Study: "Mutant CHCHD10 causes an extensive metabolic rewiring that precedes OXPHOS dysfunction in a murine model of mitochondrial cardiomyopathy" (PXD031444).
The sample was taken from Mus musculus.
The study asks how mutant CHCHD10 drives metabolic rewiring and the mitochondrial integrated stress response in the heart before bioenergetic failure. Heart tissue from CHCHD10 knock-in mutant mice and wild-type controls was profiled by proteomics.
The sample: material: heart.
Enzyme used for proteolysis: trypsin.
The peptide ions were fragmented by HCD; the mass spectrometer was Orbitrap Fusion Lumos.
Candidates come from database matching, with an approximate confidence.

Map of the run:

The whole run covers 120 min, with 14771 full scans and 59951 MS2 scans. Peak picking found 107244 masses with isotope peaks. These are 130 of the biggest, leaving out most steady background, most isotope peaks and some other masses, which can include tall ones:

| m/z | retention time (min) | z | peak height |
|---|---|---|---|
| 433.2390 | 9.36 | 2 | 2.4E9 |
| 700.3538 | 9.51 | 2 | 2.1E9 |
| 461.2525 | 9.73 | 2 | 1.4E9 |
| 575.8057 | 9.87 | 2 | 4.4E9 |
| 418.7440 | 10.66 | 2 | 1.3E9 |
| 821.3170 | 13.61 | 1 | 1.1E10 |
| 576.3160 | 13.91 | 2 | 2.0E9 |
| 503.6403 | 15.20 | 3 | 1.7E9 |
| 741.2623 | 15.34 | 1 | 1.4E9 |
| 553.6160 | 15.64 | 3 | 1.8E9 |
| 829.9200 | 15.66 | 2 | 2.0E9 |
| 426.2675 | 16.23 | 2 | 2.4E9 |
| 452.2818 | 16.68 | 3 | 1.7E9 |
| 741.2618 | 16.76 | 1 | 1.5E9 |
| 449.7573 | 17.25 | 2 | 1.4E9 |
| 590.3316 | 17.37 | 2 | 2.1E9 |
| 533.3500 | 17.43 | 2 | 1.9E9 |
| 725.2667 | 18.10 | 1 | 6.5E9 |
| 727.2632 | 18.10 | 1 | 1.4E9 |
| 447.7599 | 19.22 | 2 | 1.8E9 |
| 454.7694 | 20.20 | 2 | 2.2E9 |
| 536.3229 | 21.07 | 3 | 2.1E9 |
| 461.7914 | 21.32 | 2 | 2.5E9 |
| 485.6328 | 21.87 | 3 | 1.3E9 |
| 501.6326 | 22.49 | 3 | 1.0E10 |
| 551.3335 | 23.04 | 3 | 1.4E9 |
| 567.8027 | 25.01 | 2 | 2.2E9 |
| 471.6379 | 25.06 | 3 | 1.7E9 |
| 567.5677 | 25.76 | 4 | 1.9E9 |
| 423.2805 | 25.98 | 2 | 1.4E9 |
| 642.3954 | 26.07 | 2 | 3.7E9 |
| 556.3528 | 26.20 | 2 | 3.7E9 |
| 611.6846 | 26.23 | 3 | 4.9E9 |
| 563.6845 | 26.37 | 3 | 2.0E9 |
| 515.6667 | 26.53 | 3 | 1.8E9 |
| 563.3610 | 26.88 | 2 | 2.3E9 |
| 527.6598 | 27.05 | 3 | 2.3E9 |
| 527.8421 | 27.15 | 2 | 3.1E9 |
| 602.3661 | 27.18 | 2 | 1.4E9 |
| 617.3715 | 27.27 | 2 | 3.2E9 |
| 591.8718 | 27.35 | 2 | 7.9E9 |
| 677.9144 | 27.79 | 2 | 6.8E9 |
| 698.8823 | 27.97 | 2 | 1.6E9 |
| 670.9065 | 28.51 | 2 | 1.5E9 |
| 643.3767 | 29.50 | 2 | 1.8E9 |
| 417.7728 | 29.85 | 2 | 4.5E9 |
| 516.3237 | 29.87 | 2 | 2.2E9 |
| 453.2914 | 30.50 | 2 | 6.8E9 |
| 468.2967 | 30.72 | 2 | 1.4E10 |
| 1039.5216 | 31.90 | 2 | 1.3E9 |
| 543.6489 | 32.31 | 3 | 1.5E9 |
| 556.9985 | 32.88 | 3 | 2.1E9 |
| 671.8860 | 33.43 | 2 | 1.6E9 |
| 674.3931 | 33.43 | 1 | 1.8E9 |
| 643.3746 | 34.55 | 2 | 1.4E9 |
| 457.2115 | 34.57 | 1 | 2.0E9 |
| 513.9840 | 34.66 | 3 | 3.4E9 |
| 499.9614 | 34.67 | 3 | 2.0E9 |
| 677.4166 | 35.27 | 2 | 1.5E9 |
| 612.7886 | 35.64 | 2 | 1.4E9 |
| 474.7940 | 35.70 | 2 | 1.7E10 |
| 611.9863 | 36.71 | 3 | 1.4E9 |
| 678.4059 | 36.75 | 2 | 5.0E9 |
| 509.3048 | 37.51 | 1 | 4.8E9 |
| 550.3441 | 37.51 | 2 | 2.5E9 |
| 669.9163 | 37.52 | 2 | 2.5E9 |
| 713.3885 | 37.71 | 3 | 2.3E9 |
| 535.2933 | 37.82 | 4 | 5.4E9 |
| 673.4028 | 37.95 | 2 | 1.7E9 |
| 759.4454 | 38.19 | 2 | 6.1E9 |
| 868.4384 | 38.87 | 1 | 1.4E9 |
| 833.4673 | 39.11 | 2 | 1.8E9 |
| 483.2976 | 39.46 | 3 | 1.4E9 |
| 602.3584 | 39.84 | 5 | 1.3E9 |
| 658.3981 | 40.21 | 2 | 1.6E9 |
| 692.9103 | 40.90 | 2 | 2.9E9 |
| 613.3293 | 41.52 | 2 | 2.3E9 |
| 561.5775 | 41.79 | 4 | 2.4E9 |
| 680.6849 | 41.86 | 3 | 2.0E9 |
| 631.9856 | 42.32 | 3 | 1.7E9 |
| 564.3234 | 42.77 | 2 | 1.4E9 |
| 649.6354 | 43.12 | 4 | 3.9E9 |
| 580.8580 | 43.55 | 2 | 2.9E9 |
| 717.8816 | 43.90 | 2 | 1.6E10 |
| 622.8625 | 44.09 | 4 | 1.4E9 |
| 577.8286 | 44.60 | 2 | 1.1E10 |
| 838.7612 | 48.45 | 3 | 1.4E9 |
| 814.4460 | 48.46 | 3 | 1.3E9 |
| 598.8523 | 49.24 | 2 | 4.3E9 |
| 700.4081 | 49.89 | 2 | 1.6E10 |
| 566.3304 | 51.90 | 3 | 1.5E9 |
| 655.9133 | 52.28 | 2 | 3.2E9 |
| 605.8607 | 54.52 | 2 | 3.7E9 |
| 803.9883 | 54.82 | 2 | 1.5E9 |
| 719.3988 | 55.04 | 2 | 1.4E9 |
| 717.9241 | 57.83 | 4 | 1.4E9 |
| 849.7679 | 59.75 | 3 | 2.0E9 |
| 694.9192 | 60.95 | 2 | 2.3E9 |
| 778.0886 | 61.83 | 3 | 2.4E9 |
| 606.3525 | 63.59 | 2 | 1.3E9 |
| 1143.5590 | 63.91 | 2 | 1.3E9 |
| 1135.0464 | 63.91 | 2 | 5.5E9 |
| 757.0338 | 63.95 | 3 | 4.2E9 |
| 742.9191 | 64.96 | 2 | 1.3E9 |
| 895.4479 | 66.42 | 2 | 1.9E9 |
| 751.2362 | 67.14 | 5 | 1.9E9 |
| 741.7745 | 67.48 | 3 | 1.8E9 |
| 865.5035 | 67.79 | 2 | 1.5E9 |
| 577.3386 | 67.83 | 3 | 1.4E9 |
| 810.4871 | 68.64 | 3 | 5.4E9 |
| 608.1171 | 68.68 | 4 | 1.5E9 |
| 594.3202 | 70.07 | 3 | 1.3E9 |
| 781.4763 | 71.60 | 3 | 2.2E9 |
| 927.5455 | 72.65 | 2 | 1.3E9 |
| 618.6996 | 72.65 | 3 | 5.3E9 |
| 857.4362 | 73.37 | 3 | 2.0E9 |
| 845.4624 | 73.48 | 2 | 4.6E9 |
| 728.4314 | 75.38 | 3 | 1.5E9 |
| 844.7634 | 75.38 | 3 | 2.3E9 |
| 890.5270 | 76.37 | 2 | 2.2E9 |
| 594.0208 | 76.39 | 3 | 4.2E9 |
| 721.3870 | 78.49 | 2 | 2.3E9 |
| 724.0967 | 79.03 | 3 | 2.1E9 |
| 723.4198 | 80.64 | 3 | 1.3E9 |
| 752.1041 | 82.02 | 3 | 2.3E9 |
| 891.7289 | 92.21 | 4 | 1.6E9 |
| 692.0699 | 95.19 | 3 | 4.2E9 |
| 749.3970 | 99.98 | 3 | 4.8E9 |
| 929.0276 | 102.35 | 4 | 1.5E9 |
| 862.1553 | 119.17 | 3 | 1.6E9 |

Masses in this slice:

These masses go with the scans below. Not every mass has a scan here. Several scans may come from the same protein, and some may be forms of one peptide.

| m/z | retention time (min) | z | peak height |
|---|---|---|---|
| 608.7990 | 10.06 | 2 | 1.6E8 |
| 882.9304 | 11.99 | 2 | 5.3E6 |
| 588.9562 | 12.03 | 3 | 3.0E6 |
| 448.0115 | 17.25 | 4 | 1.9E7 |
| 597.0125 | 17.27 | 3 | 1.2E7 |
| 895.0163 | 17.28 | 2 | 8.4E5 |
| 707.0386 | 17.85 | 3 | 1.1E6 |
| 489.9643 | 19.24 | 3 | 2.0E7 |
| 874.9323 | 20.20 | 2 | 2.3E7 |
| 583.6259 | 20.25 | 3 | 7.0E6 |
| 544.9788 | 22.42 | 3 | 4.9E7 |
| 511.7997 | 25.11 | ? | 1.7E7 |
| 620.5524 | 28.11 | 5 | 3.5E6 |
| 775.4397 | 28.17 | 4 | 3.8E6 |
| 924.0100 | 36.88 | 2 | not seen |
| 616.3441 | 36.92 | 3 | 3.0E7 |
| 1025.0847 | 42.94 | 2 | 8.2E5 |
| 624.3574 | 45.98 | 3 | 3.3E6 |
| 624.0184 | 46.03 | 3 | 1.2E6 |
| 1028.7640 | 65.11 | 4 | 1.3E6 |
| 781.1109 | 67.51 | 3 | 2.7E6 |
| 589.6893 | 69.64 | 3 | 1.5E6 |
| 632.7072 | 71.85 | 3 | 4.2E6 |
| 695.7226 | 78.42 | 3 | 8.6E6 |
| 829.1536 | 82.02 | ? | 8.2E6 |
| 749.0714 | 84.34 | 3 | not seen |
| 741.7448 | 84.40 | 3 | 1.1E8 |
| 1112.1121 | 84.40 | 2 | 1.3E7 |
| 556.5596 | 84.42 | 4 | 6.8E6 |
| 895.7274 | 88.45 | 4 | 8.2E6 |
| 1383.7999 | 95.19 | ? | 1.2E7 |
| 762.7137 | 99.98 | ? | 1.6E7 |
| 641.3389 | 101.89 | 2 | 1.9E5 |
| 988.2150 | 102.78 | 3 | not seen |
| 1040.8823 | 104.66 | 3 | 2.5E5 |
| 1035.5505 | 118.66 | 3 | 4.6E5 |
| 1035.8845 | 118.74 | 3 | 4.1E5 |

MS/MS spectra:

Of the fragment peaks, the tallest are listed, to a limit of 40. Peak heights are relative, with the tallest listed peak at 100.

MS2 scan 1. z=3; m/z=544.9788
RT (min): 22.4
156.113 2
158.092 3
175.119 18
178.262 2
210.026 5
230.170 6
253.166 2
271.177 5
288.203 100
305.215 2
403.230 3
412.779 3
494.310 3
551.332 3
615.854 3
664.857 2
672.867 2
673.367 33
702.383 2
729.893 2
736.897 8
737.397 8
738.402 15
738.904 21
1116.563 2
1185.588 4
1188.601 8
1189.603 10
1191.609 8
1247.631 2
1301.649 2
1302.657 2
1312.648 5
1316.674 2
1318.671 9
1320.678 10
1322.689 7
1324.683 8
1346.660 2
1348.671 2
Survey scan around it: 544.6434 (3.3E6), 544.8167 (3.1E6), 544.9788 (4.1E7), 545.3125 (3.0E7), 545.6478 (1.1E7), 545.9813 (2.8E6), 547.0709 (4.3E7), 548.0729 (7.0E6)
Peak labels: 175.119 y1 +R, 288.203 y2 +I, 403.230 y3 +D, 412.779 b2 2+ +[TMTpro]-SK[TMTpro], 494.310 b3 2+ +Y, 551.332 b4 2+ +N, 615.854 b5 2+ +E, 673.367 b6 2+ +D, 158.092 y1-NH3, 271.177 y2-NH3, 664.857 b6-NH3 2+, 305.215 whole tag
Best candidate: [TMTpro]-SK[TMTpro]YNEDIR (prob. 99%)
From: Mitochondrial fission 1 protein (Fis1, Q9CQ92)

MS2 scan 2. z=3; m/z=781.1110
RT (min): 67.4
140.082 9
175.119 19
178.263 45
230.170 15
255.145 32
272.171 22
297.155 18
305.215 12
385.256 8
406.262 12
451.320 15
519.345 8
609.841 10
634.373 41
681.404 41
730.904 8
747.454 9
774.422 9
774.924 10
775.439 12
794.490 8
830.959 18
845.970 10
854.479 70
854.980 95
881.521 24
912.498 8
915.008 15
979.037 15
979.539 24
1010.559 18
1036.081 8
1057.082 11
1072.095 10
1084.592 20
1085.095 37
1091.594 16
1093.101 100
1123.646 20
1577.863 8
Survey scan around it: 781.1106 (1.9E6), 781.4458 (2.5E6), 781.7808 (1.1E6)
Peak labels: 175.119 y1 +R, 272.171 y2 +P, 385.256 y3 +L, 681.404 y6 +PAQ, 794.490 y7 +L, 881.521 y8 +S, 1010.559 y9 +E, 1123.646 y10 +L, 854.479 y15 2+, 406.262 b1 +[TMTpro]-T, 519.345 b2 +L, 634.373 b3 +D, 747.454 b4 +I, 609.841 b8 2+, 730.904 b10 2+ +LE, 774.422 b11 2+ +S, 830.959 b12 2+ +L, 915.008 b14 2+ +PA, 979.037 b15 2+ +Q, 255.145 y2-NH3, 845.970 y15-NH3 2+, 775.439 prec-NH3 3+, 297.155 internal PAQ, 305.215 whole tag, 774.924 b11 2+ isotope, 854.980 y15 2+ isotope, 979.539 b15 2+ isotope
Best candidate: [TMTpro]-TLDISNNRLESLPAQLPR (prob. 99%)
From: Oligodendrocyte-myelin glycoprotein (Omg, Q63912)

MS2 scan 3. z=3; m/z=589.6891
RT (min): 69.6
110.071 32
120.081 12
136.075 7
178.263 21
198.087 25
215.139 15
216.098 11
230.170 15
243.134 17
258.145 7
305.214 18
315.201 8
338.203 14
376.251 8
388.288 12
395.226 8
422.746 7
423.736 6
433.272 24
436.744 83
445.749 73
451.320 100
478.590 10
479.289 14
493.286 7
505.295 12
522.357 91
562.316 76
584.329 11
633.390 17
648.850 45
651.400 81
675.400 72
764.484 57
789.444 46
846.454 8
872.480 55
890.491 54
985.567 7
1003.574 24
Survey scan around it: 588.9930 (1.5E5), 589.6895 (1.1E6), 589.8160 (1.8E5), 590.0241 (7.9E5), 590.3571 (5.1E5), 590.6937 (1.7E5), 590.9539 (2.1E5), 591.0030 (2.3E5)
Peak labels: 451.320 y1 +K[TMTpro], 522.357 y2 +A, 651.400 y3 +E, 764.484 y4 +L, 433.272 b1 +[TMTpro]-Q, 562.316 b2 +E, 675.400 b3 +I, 789.444 b4 +N, 890.491 b5 +T, 1003.574 b6 +L, 633.390 y3-H2O, 872.480 b5-H2O, 985.567 b6-H2O, 198.087 internal NT-H2O, 215.139 internal TL, 216.098 internal NT, 243.134 internal EI, 305.214 whole tag
Best candidate: [TMTpro]-QEINTLLEAK[TMTpro] (prob. 99%)
From: Rho-associated protein kinase 1 (Rock1, P70335)

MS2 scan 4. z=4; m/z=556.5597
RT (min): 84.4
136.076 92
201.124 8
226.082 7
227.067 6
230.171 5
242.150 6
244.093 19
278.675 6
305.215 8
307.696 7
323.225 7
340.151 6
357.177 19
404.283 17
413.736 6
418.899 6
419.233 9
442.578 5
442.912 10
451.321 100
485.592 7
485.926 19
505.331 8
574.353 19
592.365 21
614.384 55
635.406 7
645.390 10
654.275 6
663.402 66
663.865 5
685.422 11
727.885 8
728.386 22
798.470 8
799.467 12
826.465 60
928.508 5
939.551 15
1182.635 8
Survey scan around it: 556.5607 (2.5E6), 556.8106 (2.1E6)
Peak labels: 451.321 y1 +K[TMTpro], 614.384 y2 +Y, 307.696 y2 2+, 685.422 y3 +A, 799.467 y4 +N, 928.508 y5 +E, 404.283 b1 +[TMTpro]-V, 505.331 b2 +T, 592.365 b3 +S, 663.402 b4 +A, 826.465 b5 +Y, 939.551 b6 +L, 1182.635 b8 +QD, 574.353 b3-H2O, 645.390 b4-H2O, 635.406 a4, 798.470 a5, 242.150 internal LQ, 244.093 internal QD, 357.177 internal LQD, 136.076 Imm-Y, 305.215 whole tag
Best candidate: [TMTpro]-VTSAYLQDIENAYK[TMTpro] (prob. 99%)
From: NADH dehydrogenase [ubiquinone] 1 alpha subcomplex subunit 10, mitochondrial (Ndufa10, Q99LC3)

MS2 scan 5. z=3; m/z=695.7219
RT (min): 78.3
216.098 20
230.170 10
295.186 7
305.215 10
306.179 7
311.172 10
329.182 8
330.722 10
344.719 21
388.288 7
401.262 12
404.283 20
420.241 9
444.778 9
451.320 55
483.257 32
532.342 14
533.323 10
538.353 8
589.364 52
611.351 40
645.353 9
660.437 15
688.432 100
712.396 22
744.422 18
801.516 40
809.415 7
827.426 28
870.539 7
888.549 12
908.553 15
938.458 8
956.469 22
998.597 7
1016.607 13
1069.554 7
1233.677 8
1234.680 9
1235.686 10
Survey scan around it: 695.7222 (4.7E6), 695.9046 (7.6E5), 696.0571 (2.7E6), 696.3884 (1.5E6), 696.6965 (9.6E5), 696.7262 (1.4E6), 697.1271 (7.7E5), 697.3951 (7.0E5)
Peak labels: 451.320 y1 +K[TMTpro], 611.351 y2 +C[Carbamidomethyl], 306.179 y2 2+, 712.396 y3 +T, 827.426 y4 +D, 956.469 y5 +E, 1069.554 y6 +L, 404.283 b1 +[TMTpro]-V, 532.342 b2 +Q, 589.364 b3 +G, 688.432 b4 +V, 801.516 b5 +I, 888.549 b6 +S, 1016.607 b7 +Q, 809.415 y4-H2O, 938.458 y5-H2O, 870.539 b6-H2O, 998.597 b7-H2O, 660.437 a4, 216.098 internal SQ, 311.172 internal ISQ-H2O, 329.182 internal ISQ, 305.215 whole tag
Best candidate: [TMTpro]-VQGVISQLEDTC[Carbamidomethyl]K[TMTpro] (prob. 99%)
From: Tripartite motif-containing 55 (Trim55, G3X8Y1)

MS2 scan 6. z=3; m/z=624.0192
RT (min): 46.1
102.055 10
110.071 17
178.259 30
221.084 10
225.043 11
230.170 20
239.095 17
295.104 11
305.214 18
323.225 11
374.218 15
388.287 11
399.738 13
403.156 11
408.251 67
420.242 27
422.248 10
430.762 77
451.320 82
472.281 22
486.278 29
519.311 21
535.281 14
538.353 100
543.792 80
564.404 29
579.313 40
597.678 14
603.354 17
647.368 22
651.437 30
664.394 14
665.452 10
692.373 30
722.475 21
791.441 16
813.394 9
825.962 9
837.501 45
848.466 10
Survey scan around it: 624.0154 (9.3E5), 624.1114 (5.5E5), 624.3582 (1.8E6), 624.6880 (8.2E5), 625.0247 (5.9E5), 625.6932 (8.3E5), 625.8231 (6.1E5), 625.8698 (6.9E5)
Peak labels: 451.320 y1 +K[TMTpro], 564.404 y2 +L, 665.452 y3 +T, 692.373 b3 +[TMTpro]-NC[Carbamidomethyl]L, 791.441 b4 +V, 848.466 b5 +G, 102.055 Imm-E, 305.214 whole tag
Best candidate: [TMTpro]-NC[Carbamidomethyl]LVGENNTLK[TMTpro] (prob. 99%)
From: Tyrosine-protein kinase Fer (Fer, P70451)

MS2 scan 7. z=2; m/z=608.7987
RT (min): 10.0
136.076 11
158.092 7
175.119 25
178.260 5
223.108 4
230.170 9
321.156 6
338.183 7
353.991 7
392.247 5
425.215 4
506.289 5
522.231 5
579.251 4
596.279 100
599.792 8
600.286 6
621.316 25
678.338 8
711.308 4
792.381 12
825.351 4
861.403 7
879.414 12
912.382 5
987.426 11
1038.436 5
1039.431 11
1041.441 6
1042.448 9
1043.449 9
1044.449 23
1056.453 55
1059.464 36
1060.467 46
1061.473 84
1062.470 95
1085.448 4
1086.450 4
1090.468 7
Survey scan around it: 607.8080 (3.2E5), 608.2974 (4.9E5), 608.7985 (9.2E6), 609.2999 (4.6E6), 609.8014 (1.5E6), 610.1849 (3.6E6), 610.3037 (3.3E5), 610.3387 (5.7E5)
Peak labels: 175.119 y1 +R, 338.183 y2 +Y, 425.215 y3 +S, 596.279 y5 +GN, 711.308 y6 +D, 825.351 y7 +N, 392.247 b1 +[TMTpro]-S, 506.289 b2 +N, 621.316 b3 +D, 678.338 b4 +G, 792.381 b5 +N, 879.414 b6 +S, 158.092 y1-NH3, 321.156 y2-NH3, 522.231 y4-NH3, 579.251 y5-NH3, 861.403 b6-H2O, 599.792 prec-H2O 2+, 600.286 prec-NH3 2+, 136.076 Imm-Y
Best candidate: [TMTpro]-SNDGNSYR (prob. 99%)
From: NADH dehydrogenase [ubiquinone] 1 alpha subcomplex subunit 10, mitochondrial (Ndufa10, Q99LC3)

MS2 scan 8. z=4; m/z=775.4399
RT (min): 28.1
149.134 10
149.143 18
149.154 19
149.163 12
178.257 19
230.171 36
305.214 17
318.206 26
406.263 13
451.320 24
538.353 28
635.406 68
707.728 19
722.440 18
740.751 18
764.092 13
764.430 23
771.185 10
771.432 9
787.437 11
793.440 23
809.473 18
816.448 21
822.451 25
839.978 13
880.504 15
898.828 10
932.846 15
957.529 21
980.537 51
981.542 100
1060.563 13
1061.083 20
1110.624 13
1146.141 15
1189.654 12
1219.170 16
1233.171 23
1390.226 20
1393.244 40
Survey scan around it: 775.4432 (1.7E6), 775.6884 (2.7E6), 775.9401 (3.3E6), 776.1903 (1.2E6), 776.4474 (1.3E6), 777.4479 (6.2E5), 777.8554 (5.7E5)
Peak labels: 451.320 y1 +K[TMTpro], 538.353 y2 +S, 635.406 y3 +P, 318.206 y3 2+, 722.440 y4 +S, 809.473 y5 +S, 880.504 y6 +A, 406.263 b1 +[TMTpro]-T, 764.092 b18 3+, 980.537 b14-H2O 2+, 771.185 prec-NH3 4+, 305.214 whole tag, 764.430 b18 3+ isotope, 771.432 prec-NH3 4+ isotope
Best candidate: [TMTpro]-TAAK[TMTpro]GEATAERPGEAAVASSPSK[TMTpro] (prob. 90%)
From: Myristoylated alanine-rich C-kinase substrate (Marcks, P26645)

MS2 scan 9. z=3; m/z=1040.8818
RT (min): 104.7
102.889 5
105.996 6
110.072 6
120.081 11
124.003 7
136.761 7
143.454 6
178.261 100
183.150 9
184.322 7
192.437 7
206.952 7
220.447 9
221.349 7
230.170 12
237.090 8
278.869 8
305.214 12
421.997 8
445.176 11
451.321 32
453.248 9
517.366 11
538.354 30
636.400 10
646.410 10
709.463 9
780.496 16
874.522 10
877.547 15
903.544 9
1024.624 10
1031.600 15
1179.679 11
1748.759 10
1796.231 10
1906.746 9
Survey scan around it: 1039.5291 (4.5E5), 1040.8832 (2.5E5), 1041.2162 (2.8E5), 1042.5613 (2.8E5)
Peak labels: 451.321 y1 +K[TMTpro], 636.400 y3 +NA, 877.547 y5 +LQ, 1024.624 y6 +F, 517.366 b2 +[TMTpro]-LV, 646.410 b3 +E, 903.544 b6 +SGI, 1031.600 b7 +Q, 445.176 internal PEM[Oxidation]A, 120.081 Imm-F, 305.214 whole tag
Best candidate: [TMTpro]-LVESGIQFMDEPEM[Oxidation]AVFLQNAK[TMTpro] (prob. 45%); or [TMTpro]-LVESGIQFM[Oxidation]DEPEMAVFLQNAK[TMTpro] (prob. 45%)
The peaks do not settle the modification site.
From: Tripartite motif-containing 55 (Trim55, G3X8Y1)

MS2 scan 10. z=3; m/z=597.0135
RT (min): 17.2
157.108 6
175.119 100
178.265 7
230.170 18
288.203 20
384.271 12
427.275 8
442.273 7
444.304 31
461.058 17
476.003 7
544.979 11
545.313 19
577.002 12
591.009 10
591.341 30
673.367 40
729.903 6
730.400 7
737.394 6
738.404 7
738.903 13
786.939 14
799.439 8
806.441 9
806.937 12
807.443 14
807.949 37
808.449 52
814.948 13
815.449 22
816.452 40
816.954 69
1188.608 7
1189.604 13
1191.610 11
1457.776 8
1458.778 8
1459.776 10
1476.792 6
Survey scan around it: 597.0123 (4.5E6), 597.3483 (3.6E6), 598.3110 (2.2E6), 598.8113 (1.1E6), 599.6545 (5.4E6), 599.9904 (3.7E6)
Against scan 1, the neutral mass is about 156.10 Da heavier. Recurring here: scan 1's b6 2+ and y1. Shifted by that mass: scan 1's y2 to 444.304 (y3 here).
Peak labels: 175.119 y1 +R, 444.304 y3 +IR, 673.367 b6 2+, 729.903 b7 2+ +I, 807.949 b8 2+ +R, 157.108 y1-H2O, 427.275 y3-NH3, 799.439 b8-NH3 2+, 591.009 prec-H2O 3+, 591.341 prec-NH3 3+, 730.400 b7 2+ isotope, 808.449 b8 2+ isotope
Best candidate: [TMTpro]-SK[TMTpro]YNEDIRR (prob. 90%)
From: Mitochondrial fission 1 protein (Fis1, Q9CQ92)

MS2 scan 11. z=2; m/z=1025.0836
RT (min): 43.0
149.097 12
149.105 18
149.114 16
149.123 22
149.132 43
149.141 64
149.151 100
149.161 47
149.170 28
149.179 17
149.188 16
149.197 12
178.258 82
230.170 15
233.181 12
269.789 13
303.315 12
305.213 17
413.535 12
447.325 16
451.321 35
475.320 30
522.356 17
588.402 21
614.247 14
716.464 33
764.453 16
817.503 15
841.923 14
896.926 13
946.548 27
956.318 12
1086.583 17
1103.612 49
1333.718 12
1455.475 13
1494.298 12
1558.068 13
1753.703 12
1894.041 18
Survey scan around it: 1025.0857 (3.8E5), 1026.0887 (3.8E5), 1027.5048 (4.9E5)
Peak labels: 451.321 y1 +K[TMTpro], 522.356 y2 +A, 764.453 y4 +NQ, 1103.612 y7 +PQN, 1333.718 y9 +TE, 475.320 b2 +[TMTpro]-GL, 588.402 b3 +L, 716.464 b4 +Q, 817.503 b5 +T, 946.548 b6 +E, 1086.583 y7-NH3, 447.325 a2, 305.213 whole tag
Best candidate: [TMTpro]-GLLQTEPQNNQAK[TMTpro] (prob. 99%)
From: Mitochondrial fission 1 protein (Fis1, Q9CQ92)

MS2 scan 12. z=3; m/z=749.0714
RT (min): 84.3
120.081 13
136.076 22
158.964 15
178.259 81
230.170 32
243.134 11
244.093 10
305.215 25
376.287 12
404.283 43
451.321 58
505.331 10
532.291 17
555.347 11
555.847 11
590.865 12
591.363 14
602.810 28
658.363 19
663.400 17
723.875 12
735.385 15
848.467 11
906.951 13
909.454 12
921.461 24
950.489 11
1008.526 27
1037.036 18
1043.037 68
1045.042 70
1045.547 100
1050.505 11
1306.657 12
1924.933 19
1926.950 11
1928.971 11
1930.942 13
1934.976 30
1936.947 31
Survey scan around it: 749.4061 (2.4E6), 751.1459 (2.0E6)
Peak labels: no ion series assigned
Best candidate: none found

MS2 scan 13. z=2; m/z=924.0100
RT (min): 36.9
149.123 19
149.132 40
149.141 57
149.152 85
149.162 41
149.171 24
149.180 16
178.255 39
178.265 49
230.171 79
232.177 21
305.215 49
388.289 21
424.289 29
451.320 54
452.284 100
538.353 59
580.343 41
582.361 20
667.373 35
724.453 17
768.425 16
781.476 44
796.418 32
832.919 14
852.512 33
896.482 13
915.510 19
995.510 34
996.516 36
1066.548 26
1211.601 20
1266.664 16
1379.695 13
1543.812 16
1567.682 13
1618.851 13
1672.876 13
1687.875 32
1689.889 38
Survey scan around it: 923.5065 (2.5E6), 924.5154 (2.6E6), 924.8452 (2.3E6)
Peak labels: 451.320 y1 +K[TMTpro], 538.353 y2 +S, 724.453 y4 +SV, 781.476 y5 +G, 852.512 y6 +A, 452.284 b1 +[TMTpro]-F, 580.343 b2 +Q, 667.373 b3 +S, 796.418 b4 +E, 995.510 b6 +QA, 1066.548 b7 +A, 424.289 a1, 768.425 a4, 305.215 whole tag, 996.516 b6 isotope
Best candidate: [TMTpro]-FQSEQAAGSVSK[TMTpro] (prob. 99%)
From: Mitochondrial fission 1 protein (Fis1, Q9CQ92)

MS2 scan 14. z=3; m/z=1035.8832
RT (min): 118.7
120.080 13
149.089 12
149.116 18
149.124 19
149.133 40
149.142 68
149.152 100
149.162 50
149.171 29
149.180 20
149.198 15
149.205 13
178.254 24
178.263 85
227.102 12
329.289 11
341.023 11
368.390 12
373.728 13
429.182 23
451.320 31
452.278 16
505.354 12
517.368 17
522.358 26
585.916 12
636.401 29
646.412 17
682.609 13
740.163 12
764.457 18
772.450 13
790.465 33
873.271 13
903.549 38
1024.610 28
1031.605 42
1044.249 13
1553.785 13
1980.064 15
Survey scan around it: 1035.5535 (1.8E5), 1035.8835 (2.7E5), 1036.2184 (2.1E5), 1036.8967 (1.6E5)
Peak labels: 451.320 y1 +K[TMTpro], 522.358 y2 +A, 636.401 y3 +N, 764.457 y4 +Q, 1024.610 y6 +FL, 517.368 b2 +[TMTpro]-LV, 646.412 b3 +E, 790.465 b5 +SG, 903.549 b6 +I, 1031.605 b7 +Q, 1553.785 b11, 772.450 b5-H2O, 429.182 internal PEMA, 120.080 Imm-F
Best candidate: [TMTpro]-LVESGIQFMDEPEMAVFLQNAK[TMTpro] picked at isotope +1 (prob. 99%)
From: Tripartite motif-containing 55 (Trim55, G3X8Y1)

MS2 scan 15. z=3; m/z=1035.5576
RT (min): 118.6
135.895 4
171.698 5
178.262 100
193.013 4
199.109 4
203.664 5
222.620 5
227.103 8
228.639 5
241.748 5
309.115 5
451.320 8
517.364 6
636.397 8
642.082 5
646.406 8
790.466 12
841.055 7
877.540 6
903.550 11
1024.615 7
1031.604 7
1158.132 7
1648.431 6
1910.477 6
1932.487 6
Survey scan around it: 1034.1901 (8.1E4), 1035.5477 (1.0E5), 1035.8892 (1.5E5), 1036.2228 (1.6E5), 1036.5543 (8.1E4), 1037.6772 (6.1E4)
Peak labels: 451.320 y1 +K[TMTpro], 636.397 y3 +NA, 877.540 y5 +LQ, 1024.615 y6 +F, 517.364 b2 +[TMTpro]-LV, 646.406 b3 +E, 790.466 b5 +SG, 903.550 b6 +I, 1031.604 b7 +Q
Best candidate: [TMTpro]-LVESGIQFMDEPEMAVFLQNAK[TMTpro] (prob. 90%)
From: Tripartite motif-containing 55 (Trim55, G3X8Y1)

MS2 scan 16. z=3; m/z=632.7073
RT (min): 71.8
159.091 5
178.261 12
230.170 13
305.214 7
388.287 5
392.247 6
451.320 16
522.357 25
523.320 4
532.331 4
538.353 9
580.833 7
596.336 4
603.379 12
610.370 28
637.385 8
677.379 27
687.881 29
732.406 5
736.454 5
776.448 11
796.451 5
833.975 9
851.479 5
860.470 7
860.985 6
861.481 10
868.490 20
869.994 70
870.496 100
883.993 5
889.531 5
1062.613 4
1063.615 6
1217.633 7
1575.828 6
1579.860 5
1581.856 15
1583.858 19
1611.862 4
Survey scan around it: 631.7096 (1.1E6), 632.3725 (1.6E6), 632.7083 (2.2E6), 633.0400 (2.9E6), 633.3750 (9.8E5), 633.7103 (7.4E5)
Peak labels: 451.320 y1 +K[TMTpro], 522.357 y2 +A, 637.385 y3 +D, 736.454 y4 +V, 851.479 y5 +D, 610.370 y8 2+ +VLR, 392.247 b1 +[TMTpro]-S, 677.379 b4 +LGD, 776.448 b5 +V, 889.531 b6 +L, 523.320 b7 2+ +R, 580.833 b8 2+ +D, 687.881 b10 2+ +VD, 305.214 whole tag
Best candidate: [TMTpro]-SLGDVLRDVDAK[TMTpro] (prob. 99%)
From: Translation initiation factor eIF2B subunit epsilon (Eif2b5, Q8CHW4)

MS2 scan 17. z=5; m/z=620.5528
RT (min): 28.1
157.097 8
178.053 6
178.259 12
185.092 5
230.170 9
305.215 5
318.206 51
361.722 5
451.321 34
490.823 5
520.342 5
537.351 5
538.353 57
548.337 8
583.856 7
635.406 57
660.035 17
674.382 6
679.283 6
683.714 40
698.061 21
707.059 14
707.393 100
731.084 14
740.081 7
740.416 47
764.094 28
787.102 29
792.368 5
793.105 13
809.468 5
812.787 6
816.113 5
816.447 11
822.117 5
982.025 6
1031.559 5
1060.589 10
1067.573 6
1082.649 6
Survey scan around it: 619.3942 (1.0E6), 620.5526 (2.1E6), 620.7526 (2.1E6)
Same neutral mass as scan 8, at another charge and at about the same time. Shared peaks include that scan's b18 3+, y1, y2, y3, y3 2+ and y5.
Peak labels: 451.321 y1 +K[TMTpro], 538.353 y2 +S, 635.406 y3 +P, 318.206 y3 2+, 361.722 y4 2+ +S, 809.468 y5 +S, 548.337 b3 +[TMTpro]-TAA, 490.823 b4 2+ +K[TMTpro], 583.856 b6 2+ +GE, 660.035 b14 3+, 683.714 b15 3+ +A, 1060.589 b16 2+ +A, 707.393 b16 3+, 740.416 b17 3+ +V, 764.094 b18 3+ +A, 793.105 b19 3+ +S, 822.117 b20 3+ +S, 520.342 a3, 157.097 internal SP-CO, 185.092 internal SP, 305.215 whole tag
Best candidate: [TMTpro]-TAAK[TMTpro]GEATAERPGEAAVASSPSK[TMTpro] (prob. 99%)
From: Myristoylated alanine-rich C-kinase substrate (Marcks, P26645)

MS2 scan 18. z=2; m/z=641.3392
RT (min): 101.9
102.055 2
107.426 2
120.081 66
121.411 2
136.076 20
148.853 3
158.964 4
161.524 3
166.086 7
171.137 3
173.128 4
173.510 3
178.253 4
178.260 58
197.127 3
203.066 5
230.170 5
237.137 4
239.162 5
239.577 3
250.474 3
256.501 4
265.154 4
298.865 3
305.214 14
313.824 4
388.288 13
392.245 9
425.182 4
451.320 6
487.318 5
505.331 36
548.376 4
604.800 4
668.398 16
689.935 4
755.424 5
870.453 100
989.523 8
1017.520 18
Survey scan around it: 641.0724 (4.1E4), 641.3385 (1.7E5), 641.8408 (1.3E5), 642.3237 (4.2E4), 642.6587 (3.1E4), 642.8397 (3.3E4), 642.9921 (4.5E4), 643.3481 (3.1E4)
Peak labels: 166.086 y1 +F, 265.154 y2 +V, 392.245 b1 +[TMTpro]-S, 505.331 b2 +I, 668.398 b3 +Y, 755.424 b4 +S, 870.453 b5 +D, 1017.520 b6 +F, 487.318 b2-H2O, 989.523 a6, 203.066 internal SD, 120.081 Imm-F, 136.076 Imm-Y, 305.214 whole tag
Best candidate: [TMTpro]-SIYSDFVF (prob. 99%)
From: NADH dehydrogenase [ubiquinone] 1 alpha subcomplex subunit 10, mitochondrial (Ndufa10, Q99LC3)

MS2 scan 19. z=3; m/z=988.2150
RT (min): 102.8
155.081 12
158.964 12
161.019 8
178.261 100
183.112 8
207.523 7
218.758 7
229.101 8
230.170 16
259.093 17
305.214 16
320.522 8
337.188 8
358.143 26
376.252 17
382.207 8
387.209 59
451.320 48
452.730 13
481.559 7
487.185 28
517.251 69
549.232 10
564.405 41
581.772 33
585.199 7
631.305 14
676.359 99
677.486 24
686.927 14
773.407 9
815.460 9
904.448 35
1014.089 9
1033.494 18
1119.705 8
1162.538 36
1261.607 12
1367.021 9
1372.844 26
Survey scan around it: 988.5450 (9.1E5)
Peak labels: 451.320 y1 +K[TMTpro], 564.405 y2 +L, 677.486 y3 +L, 1119.705 y7, 1372.844 y10 +PGV, 686.927 y10 2+, 376.252 b1 +[TMTpro]-A, 676.359 b4 +QGD, 773.407 b5 +P, 904.448 b6 +M, 1033.494 b7 +E, 1162.538 b8 +E, 1261.607 b9 +V, 155.081 internal PG, 229.101 internal PM, 259.093 internal EE, 358.143 internal PME, 382.207 internal PGVQ, 487.185 internal PMEE, 305.214 whole tag
Best candidate: [TMTpro]-AQGDPMEEVVMVPGVQNSLLLK[TMTpro] (prob. 99%)
From: Collagen alpha-1(XIV) chain (Col14a1, B7ZNH7)

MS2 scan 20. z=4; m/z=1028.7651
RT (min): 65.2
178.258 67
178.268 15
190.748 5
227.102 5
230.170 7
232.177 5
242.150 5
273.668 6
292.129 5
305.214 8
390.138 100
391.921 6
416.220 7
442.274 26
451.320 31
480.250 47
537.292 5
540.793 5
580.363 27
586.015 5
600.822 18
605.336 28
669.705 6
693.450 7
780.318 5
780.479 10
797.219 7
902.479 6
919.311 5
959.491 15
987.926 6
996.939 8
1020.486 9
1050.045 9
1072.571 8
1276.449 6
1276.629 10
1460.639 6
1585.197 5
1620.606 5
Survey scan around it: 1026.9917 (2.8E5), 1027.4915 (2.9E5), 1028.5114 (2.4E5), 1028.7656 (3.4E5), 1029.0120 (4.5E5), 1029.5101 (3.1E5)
Peak labels: 451.320 y1 +K[TMTpro], 580.363 y2 +E, 693.450 y3 +L, 780.479 y4 +S, 1050.045 y16 2+, 442.274 b1 +[TMTpro]-H, 605.336 b2 +Y, 416.220 b4 2+ +PE, 959.491 b6 +AG, 480.250 b6 2+, 1072.571 b7 +I, 600.822 b8 2+ +Q, 227.102 internal PE, 242.150 internal IQ, 292.129 internal QY, 305.214 whole tag
Best candidate: [TMTpro]-HYPEAGIQYSSTTTGDGRPLDIEFSGSC[Carbamidomethyl]SLEK[TMTpro] picked at isotope +1 (prob. 90%)
From: NADH dehydrogenase [ubiquinone] 1 alpha subcomplex subunit 10, mitochondrial (Ndufa10, Q99LC3)

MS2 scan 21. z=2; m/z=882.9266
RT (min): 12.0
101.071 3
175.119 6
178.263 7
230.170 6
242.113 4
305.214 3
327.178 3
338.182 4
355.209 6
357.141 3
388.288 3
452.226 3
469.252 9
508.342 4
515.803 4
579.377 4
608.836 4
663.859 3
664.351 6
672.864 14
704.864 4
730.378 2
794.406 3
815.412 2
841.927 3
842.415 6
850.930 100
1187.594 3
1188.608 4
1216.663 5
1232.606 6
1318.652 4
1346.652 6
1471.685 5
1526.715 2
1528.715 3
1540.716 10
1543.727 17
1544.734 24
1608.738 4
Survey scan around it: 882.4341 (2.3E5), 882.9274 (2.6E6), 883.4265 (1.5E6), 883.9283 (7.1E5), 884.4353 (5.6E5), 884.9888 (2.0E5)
Peak labels: 175.119 y1 +R, 704.864 y9 2+, 242.113 b2 +[Acetyl]-AQ, 357.141 b3 +D, 1232.606 b8, 1346.652 b9 +N, 355.209 y3-CH4SO, 469.252 y4-CH4SO, 1216.663 y8-CH4SO, 672.864 y9-CH4SO 2+, 1318.652 a9, 850.930 prec-CH4SO 2+, 101.071 Imm-Q, 305.214 whole tag
Best candidate: [Acetyl]-AQDQGEK[TMTpro]ENPM[Oxidation]R (prob. 90%)
From: Large ribosomal subunit protein uL5 (Rpl11, Q9CXW4)

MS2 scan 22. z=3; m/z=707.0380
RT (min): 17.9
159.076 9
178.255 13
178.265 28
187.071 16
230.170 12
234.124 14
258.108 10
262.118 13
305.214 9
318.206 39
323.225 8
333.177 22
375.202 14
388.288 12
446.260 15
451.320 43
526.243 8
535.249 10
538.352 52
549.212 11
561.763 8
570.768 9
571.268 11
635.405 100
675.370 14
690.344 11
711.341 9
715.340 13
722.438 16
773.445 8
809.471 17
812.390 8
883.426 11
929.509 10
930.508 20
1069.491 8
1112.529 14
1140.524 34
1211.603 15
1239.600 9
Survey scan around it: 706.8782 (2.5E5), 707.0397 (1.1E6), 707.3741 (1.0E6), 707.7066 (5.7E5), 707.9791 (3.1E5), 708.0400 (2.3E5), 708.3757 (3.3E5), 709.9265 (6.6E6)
Compared with scan 17, the neutral mass is about 979.64 Da lighter. The peaks in common include scan 17's y1, y2, y3, y3 2+ and y5. Moved by the same mass, divided by the ion's charge: that scan's b16 2+ to 570.768 (b12 2+ here).
Peak labels: 451.320 y1 +K[TMTpro], 538.352 y2 +S, 635.405 y3 +P, 318.206 y3 2+, 722.438 y4 +S, 809.471 y5 +S, 187.071 b2 +GE, 258.108 b3 +A, 715.340 b7, 812.390 b8 +P, 1069.491 b11 +GEA, 535.249 b11 2+, 1140.524 b12 +A, 570.768 b12 2+, 1239.600 b13 +V, 526.243 b11-H2O 2+, 561.763 b12-H2O 2+, 159.076 a2, 1112.529 a12, 1211.603 a13, 305.214 whole tag, 571.268 b12 2+ isotope
Best candidate: GEATAERPGEAAVASSPSK[TMTpro] (prob. 99%)
From: Myristoylated alanine-rich C-kinase substrate (Marcks, P26645)

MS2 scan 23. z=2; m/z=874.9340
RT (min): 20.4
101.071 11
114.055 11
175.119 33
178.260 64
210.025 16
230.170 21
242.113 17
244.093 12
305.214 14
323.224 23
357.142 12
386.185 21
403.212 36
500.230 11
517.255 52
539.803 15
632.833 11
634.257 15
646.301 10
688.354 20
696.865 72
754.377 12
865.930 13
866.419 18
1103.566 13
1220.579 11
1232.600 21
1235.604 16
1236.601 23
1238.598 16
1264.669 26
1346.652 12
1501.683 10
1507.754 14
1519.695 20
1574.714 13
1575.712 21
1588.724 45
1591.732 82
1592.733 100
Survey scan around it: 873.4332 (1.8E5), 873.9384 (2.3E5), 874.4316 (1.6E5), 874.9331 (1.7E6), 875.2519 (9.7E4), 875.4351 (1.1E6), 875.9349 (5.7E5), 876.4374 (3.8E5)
Compared with scan 21, the neutral mass is about 15.99 Da lighter. Recurring here: that scan's b2, b3, b8, b9 and y1. Moved by the same mass, divided by the ion's charge: that scan's y9 2+ to 696.865.
Peak labels: 175.119 y1 +R, 403.212 y3 +PM, 517.255 y4 +N, 646.301 y5 +E, 539.803 y6 2+ +K[TMTpro], 1264.669 y8 +GE, 632.833 y8 2+, 696.865 y9 2+ +Q, 1507.754 y10 +D, 754.377 y10 2+, 114.055 b1 +[Acetyl]-A, 242.113 b2 +Q, 357.142 b3 +D, 1103.566 b7, 1232.600 b8 +E, 1346.652 b9 +N, 386.185 y3-NH3, 500.230 y4-NH3, 688.354 y9-NH3 2+, 865.930 prec-H2O 2+, 866.419 prec-NH3 2+, 244.093 internal QD, 101.071 Imm-Q, 305.214 whole tag
Best candidate: [Acetyl]-AQDQGEK[TMTpro]ENPMR (prob. 99%)
From: Large ribosomal subunit protein uL5 (Rpl11, Q9CXW4)

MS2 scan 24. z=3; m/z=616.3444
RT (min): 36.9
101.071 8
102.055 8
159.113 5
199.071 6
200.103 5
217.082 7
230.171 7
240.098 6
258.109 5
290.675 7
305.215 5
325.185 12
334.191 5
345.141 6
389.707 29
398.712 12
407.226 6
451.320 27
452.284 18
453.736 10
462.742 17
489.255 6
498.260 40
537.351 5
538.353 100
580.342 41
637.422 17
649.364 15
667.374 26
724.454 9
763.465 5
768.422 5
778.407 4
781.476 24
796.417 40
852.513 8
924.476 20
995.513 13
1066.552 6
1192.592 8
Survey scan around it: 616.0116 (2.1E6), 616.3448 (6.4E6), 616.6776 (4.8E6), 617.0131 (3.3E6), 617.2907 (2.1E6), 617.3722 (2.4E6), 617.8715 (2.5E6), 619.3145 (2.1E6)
The same neutral mass as scan 13, at another charge and at about the same time. Shared peaks include scan 13's b4, b6, b7, y1, y2, y4, y5 and y6.
Peak labels: 451.320 y1 +K[TMTpro], 538.353 y2 +S, 637.422 y3 +V, 724.454 y4 +S, 781.476 y5 +G, 852.513 y6 +A, 452.284 b1 +[TMTpro]-F, 580.342 b2 +Q, 667.374 b3 +S, 796.417 b4 +E, 924.476 b5 +Q, 995.513 b6 +A, 1066.552 b7 +A, 763.465 y5-H2O, 649.364 b3-H2O, 778.407 b4-H2O, 1192.592 b9-H2O, 768.422 a4, 199.071 internal SE-H2O, 200.103 internal QA, 217.082 internal SE, 240.098 internal EQ-H2O, 258.109 internal EQ, 345.141 internal QSE, 101.071 Imm-Q, 102.055 Imm-E, 305.215 whole tag
Best candidate: [TMTpro]-FQSEQAAGSVSK[TMTpro] (prob. 99%)
From: Mitochondrial fission 1 protein (Fis1, Q9CQ92)

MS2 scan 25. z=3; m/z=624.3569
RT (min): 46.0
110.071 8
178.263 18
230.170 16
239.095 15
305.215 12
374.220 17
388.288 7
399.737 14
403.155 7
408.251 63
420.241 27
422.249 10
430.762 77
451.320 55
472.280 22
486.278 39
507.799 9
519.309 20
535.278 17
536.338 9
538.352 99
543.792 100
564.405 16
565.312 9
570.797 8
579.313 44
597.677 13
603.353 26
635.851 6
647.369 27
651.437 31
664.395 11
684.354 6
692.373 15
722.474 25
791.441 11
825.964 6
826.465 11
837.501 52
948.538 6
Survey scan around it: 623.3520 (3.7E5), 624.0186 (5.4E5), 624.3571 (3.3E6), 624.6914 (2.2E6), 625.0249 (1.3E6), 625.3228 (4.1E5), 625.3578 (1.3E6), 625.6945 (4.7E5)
Peak labels: 451.320 y1 +K[TMTpro], 564.405 y2 +L, 692.373 b3 +[TMTpro]-NC[Carbamidomethyl]L, 791.441 b4 +V, 305.215 whole tag
Best candidate: [TMTpro]-NC[Carbamidomethyl]LVGENNTLK[TMTpro] picked at isotope +1 (prob. 45%); or [TMTpro]-AGSFSRFYSLK[TMTpro] (prob. 5%)
More than one sequence is compatible with the scan.
From: Tyrosine-protein kinase Fer (Fer, P70451), if the peptide is right

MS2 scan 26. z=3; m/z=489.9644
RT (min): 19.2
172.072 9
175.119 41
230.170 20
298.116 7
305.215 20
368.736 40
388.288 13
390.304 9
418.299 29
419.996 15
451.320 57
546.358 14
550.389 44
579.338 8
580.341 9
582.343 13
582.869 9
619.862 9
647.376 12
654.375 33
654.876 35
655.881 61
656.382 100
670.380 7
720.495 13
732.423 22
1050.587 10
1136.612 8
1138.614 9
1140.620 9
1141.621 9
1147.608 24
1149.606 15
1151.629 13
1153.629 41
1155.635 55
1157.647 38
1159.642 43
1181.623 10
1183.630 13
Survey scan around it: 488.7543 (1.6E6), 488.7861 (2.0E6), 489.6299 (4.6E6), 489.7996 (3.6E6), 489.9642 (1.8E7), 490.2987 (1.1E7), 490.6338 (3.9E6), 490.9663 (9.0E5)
Peak labels: 175.119 y1 +R, 368.736 y3 2+ +K[TMTpro]E, 1050.587 y6 +QAD, 418.299 b1 +[TMTpro]-I, 546.358 b2 +Q, 732.423 b4 +AD, 582.869 b5 2+ +K[TMTpro], 390.304 a1, 305.215 whole tag
Best candidate: [TMTpro]-IQADK[TMTpro]ER (prob. 99%)
From: Immunoglobulin-like domain-containing receptor 2 (Ildr2, B5TVM2) (or a close relative)

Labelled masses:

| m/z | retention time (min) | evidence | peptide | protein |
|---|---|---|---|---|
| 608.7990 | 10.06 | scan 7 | [TMTpro]-SNDGNSYR | Ndufa10 |
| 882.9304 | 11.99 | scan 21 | [Acetyl]-AQDQGEK[TMTpro]ENPM[Oxidation]R | Rpl11 |
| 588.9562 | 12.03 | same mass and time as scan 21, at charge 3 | [Acetyl]-AQDQGEK[TMTpro]ENPM[Oxidation]R | Rpl11 |
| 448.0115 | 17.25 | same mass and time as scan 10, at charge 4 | [TMTpro]-SK[TMTpro]YNEDIRR | Fis1 |
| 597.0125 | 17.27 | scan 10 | [TMTpro]-SK[TMTpro]YNEDIRR | Fis1 |
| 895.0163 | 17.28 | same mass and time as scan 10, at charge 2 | [TMTpro]-SK[TMTpro]YNEDIRR | Fis1 |
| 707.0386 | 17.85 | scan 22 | GEATAERPGEAAVASSPSK[TMTpro] | Marcks |
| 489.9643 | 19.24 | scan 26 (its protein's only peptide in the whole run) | [TMTpro]-IQADK[TMTpro]ER | Ildr2 (or a close relative) (rests on one peptide) |
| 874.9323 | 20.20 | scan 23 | [Acetyl]-AQDQGEK[TMTpro]ENPMR | Rpl11 |
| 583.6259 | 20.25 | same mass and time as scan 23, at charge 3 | [Acetyl]-AQDQGEK[TMTpro]ENPMR | Rpl11 |
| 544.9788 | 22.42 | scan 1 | [TMTpro]-SK[TMTpro]YNEDIR | Fis1 |
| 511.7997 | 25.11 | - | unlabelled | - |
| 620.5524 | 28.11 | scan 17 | [TMTpro]-TAAK[TMTpro]GEATAERPGEAAVASSPSK[TMTpro] | Marcks |
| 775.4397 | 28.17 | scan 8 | [TMTpro]-TAAK[TMTpro]GEATAERPGEAAVASSPSK[TMTpro] | Marcks |
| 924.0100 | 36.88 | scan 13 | [TMTpro]-FQSEQAAGSVSK[TMTpro] | Fis1 |
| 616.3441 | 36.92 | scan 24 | [TMTpro]-FQSEQAAGSVSK[TMTpro] | Fis1 |
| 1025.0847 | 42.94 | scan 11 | [TMTpro]-GLLQTEPQNNQAK[TMTpro] | Fis1 |
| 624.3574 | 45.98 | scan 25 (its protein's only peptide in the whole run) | [TMTpro]-NC[Carbamidomethyl]LVGENNTLK[TMTpro] picked at isotope +1 (only a guess) | Fer, if the peptide is right (rests on one peptide) |
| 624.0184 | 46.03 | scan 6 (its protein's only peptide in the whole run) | [TMTpro]-NC[Carbamidomethyl]LVGENNTLK[TMTpro] | Fer (rests on one peptide) |
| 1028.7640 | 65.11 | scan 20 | [TMTpro]-HYPEAGIQYSSTTTGDGRPLDIEFSGSC[Carbamidomethyl]SLEK[TMTpro] picked at isotope +1 | Ndufa10 |
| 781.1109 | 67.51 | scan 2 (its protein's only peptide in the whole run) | [TMTpro]-TLDISNNRLESLPAQLPR | Omg (rests on one peptide) |
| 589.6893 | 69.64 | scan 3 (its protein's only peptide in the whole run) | [TMTpro]-QEINTLLEAK[TMTpro] | Rock1 (rests on one peptide) |
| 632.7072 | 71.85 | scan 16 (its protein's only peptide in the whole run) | [TMTpro]-SLGDVLRDVDAK[TMTpro] | Eif2b5 (rests on one peptide) |
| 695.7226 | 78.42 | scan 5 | [TMTpro]-VQGVISQLEDTC[Carbamidomethyl]K[TMTpro] | Trim55 |
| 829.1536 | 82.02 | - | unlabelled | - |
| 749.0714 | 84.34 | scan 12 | unlabelled | - |
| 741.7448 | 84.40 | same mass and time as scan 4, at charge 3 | [TMTpro]-VTSAYLQDIENAYK[TMTpro] | Ndufa10 |
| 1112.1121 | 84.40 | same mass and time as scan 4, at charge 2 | [TMTpro]-VTSAYLQDIENAYK[TMTpro] | Ndufa10 |
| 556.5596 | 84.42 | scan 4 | [TMTpro]-VTSAYLQDIENAYK[TMTpro] | Ndufa10 |
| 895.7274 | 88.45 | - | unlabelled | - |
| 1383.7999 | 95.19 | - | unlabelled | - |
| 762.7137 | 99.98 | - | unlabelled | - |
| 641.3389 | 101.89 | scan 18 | [TMTpro]-SIYSDFVF | Ndufa10 |
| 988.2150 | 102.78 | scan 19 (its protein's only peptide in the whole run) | [TMTpro]-AQGDPMEEVVMVPGVQNSLLLK[TMTpro] | Col14a1 (rests on one peptide) |
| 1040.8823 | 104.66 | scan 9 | [TMTpro]-LVESGIQFMDEPEM[Oxidation]AVFLQNAK[TMTpro] (site uncertain) | Trim55 |
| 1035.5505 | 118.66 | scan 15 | [TMTpro]-LVESGIQFMDEPEMAVFLQNAK[TMTpro] | Trim55 |
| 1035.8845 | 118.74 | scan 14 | [TMTpro]-LVESGIQFMDEPEMAVFLQNAK[TMTpro] picked at isotope +1 | Trim55 |

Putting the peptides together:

- Scans 1, 10, 11, 13 and 24: 4 peptides of Mitochondrial fission 1 protein (Fis1, Q9CQ92). These scans cover residues 21-32, 45-53 and 96-108 of its 152 residues.
- Scans 4, 7, 18 and 20: 4 peptides of NADH dehydrogenase [ubiquinone] 1 alpha subcomplex subunit 10, mitochondrial (Ndufa10, Q99LC3). These scans cover residues 85-116, 123-130, 162-169 and 229-242 of its 355 residues.
- Scans 5, 9, 14 and 15: 2 peptides of Tripartite motif-containing 55 (Trim55, G3X8Y1). These scans cover residues 186-198 and 261-282 of its 545 residues.
- Scans 8, 17 and 22: 2 peptides of Myristoylated alanine-rich C-kinase substrate (Marcks, P26645). These scans cover residues 8-30 of its 309 residues.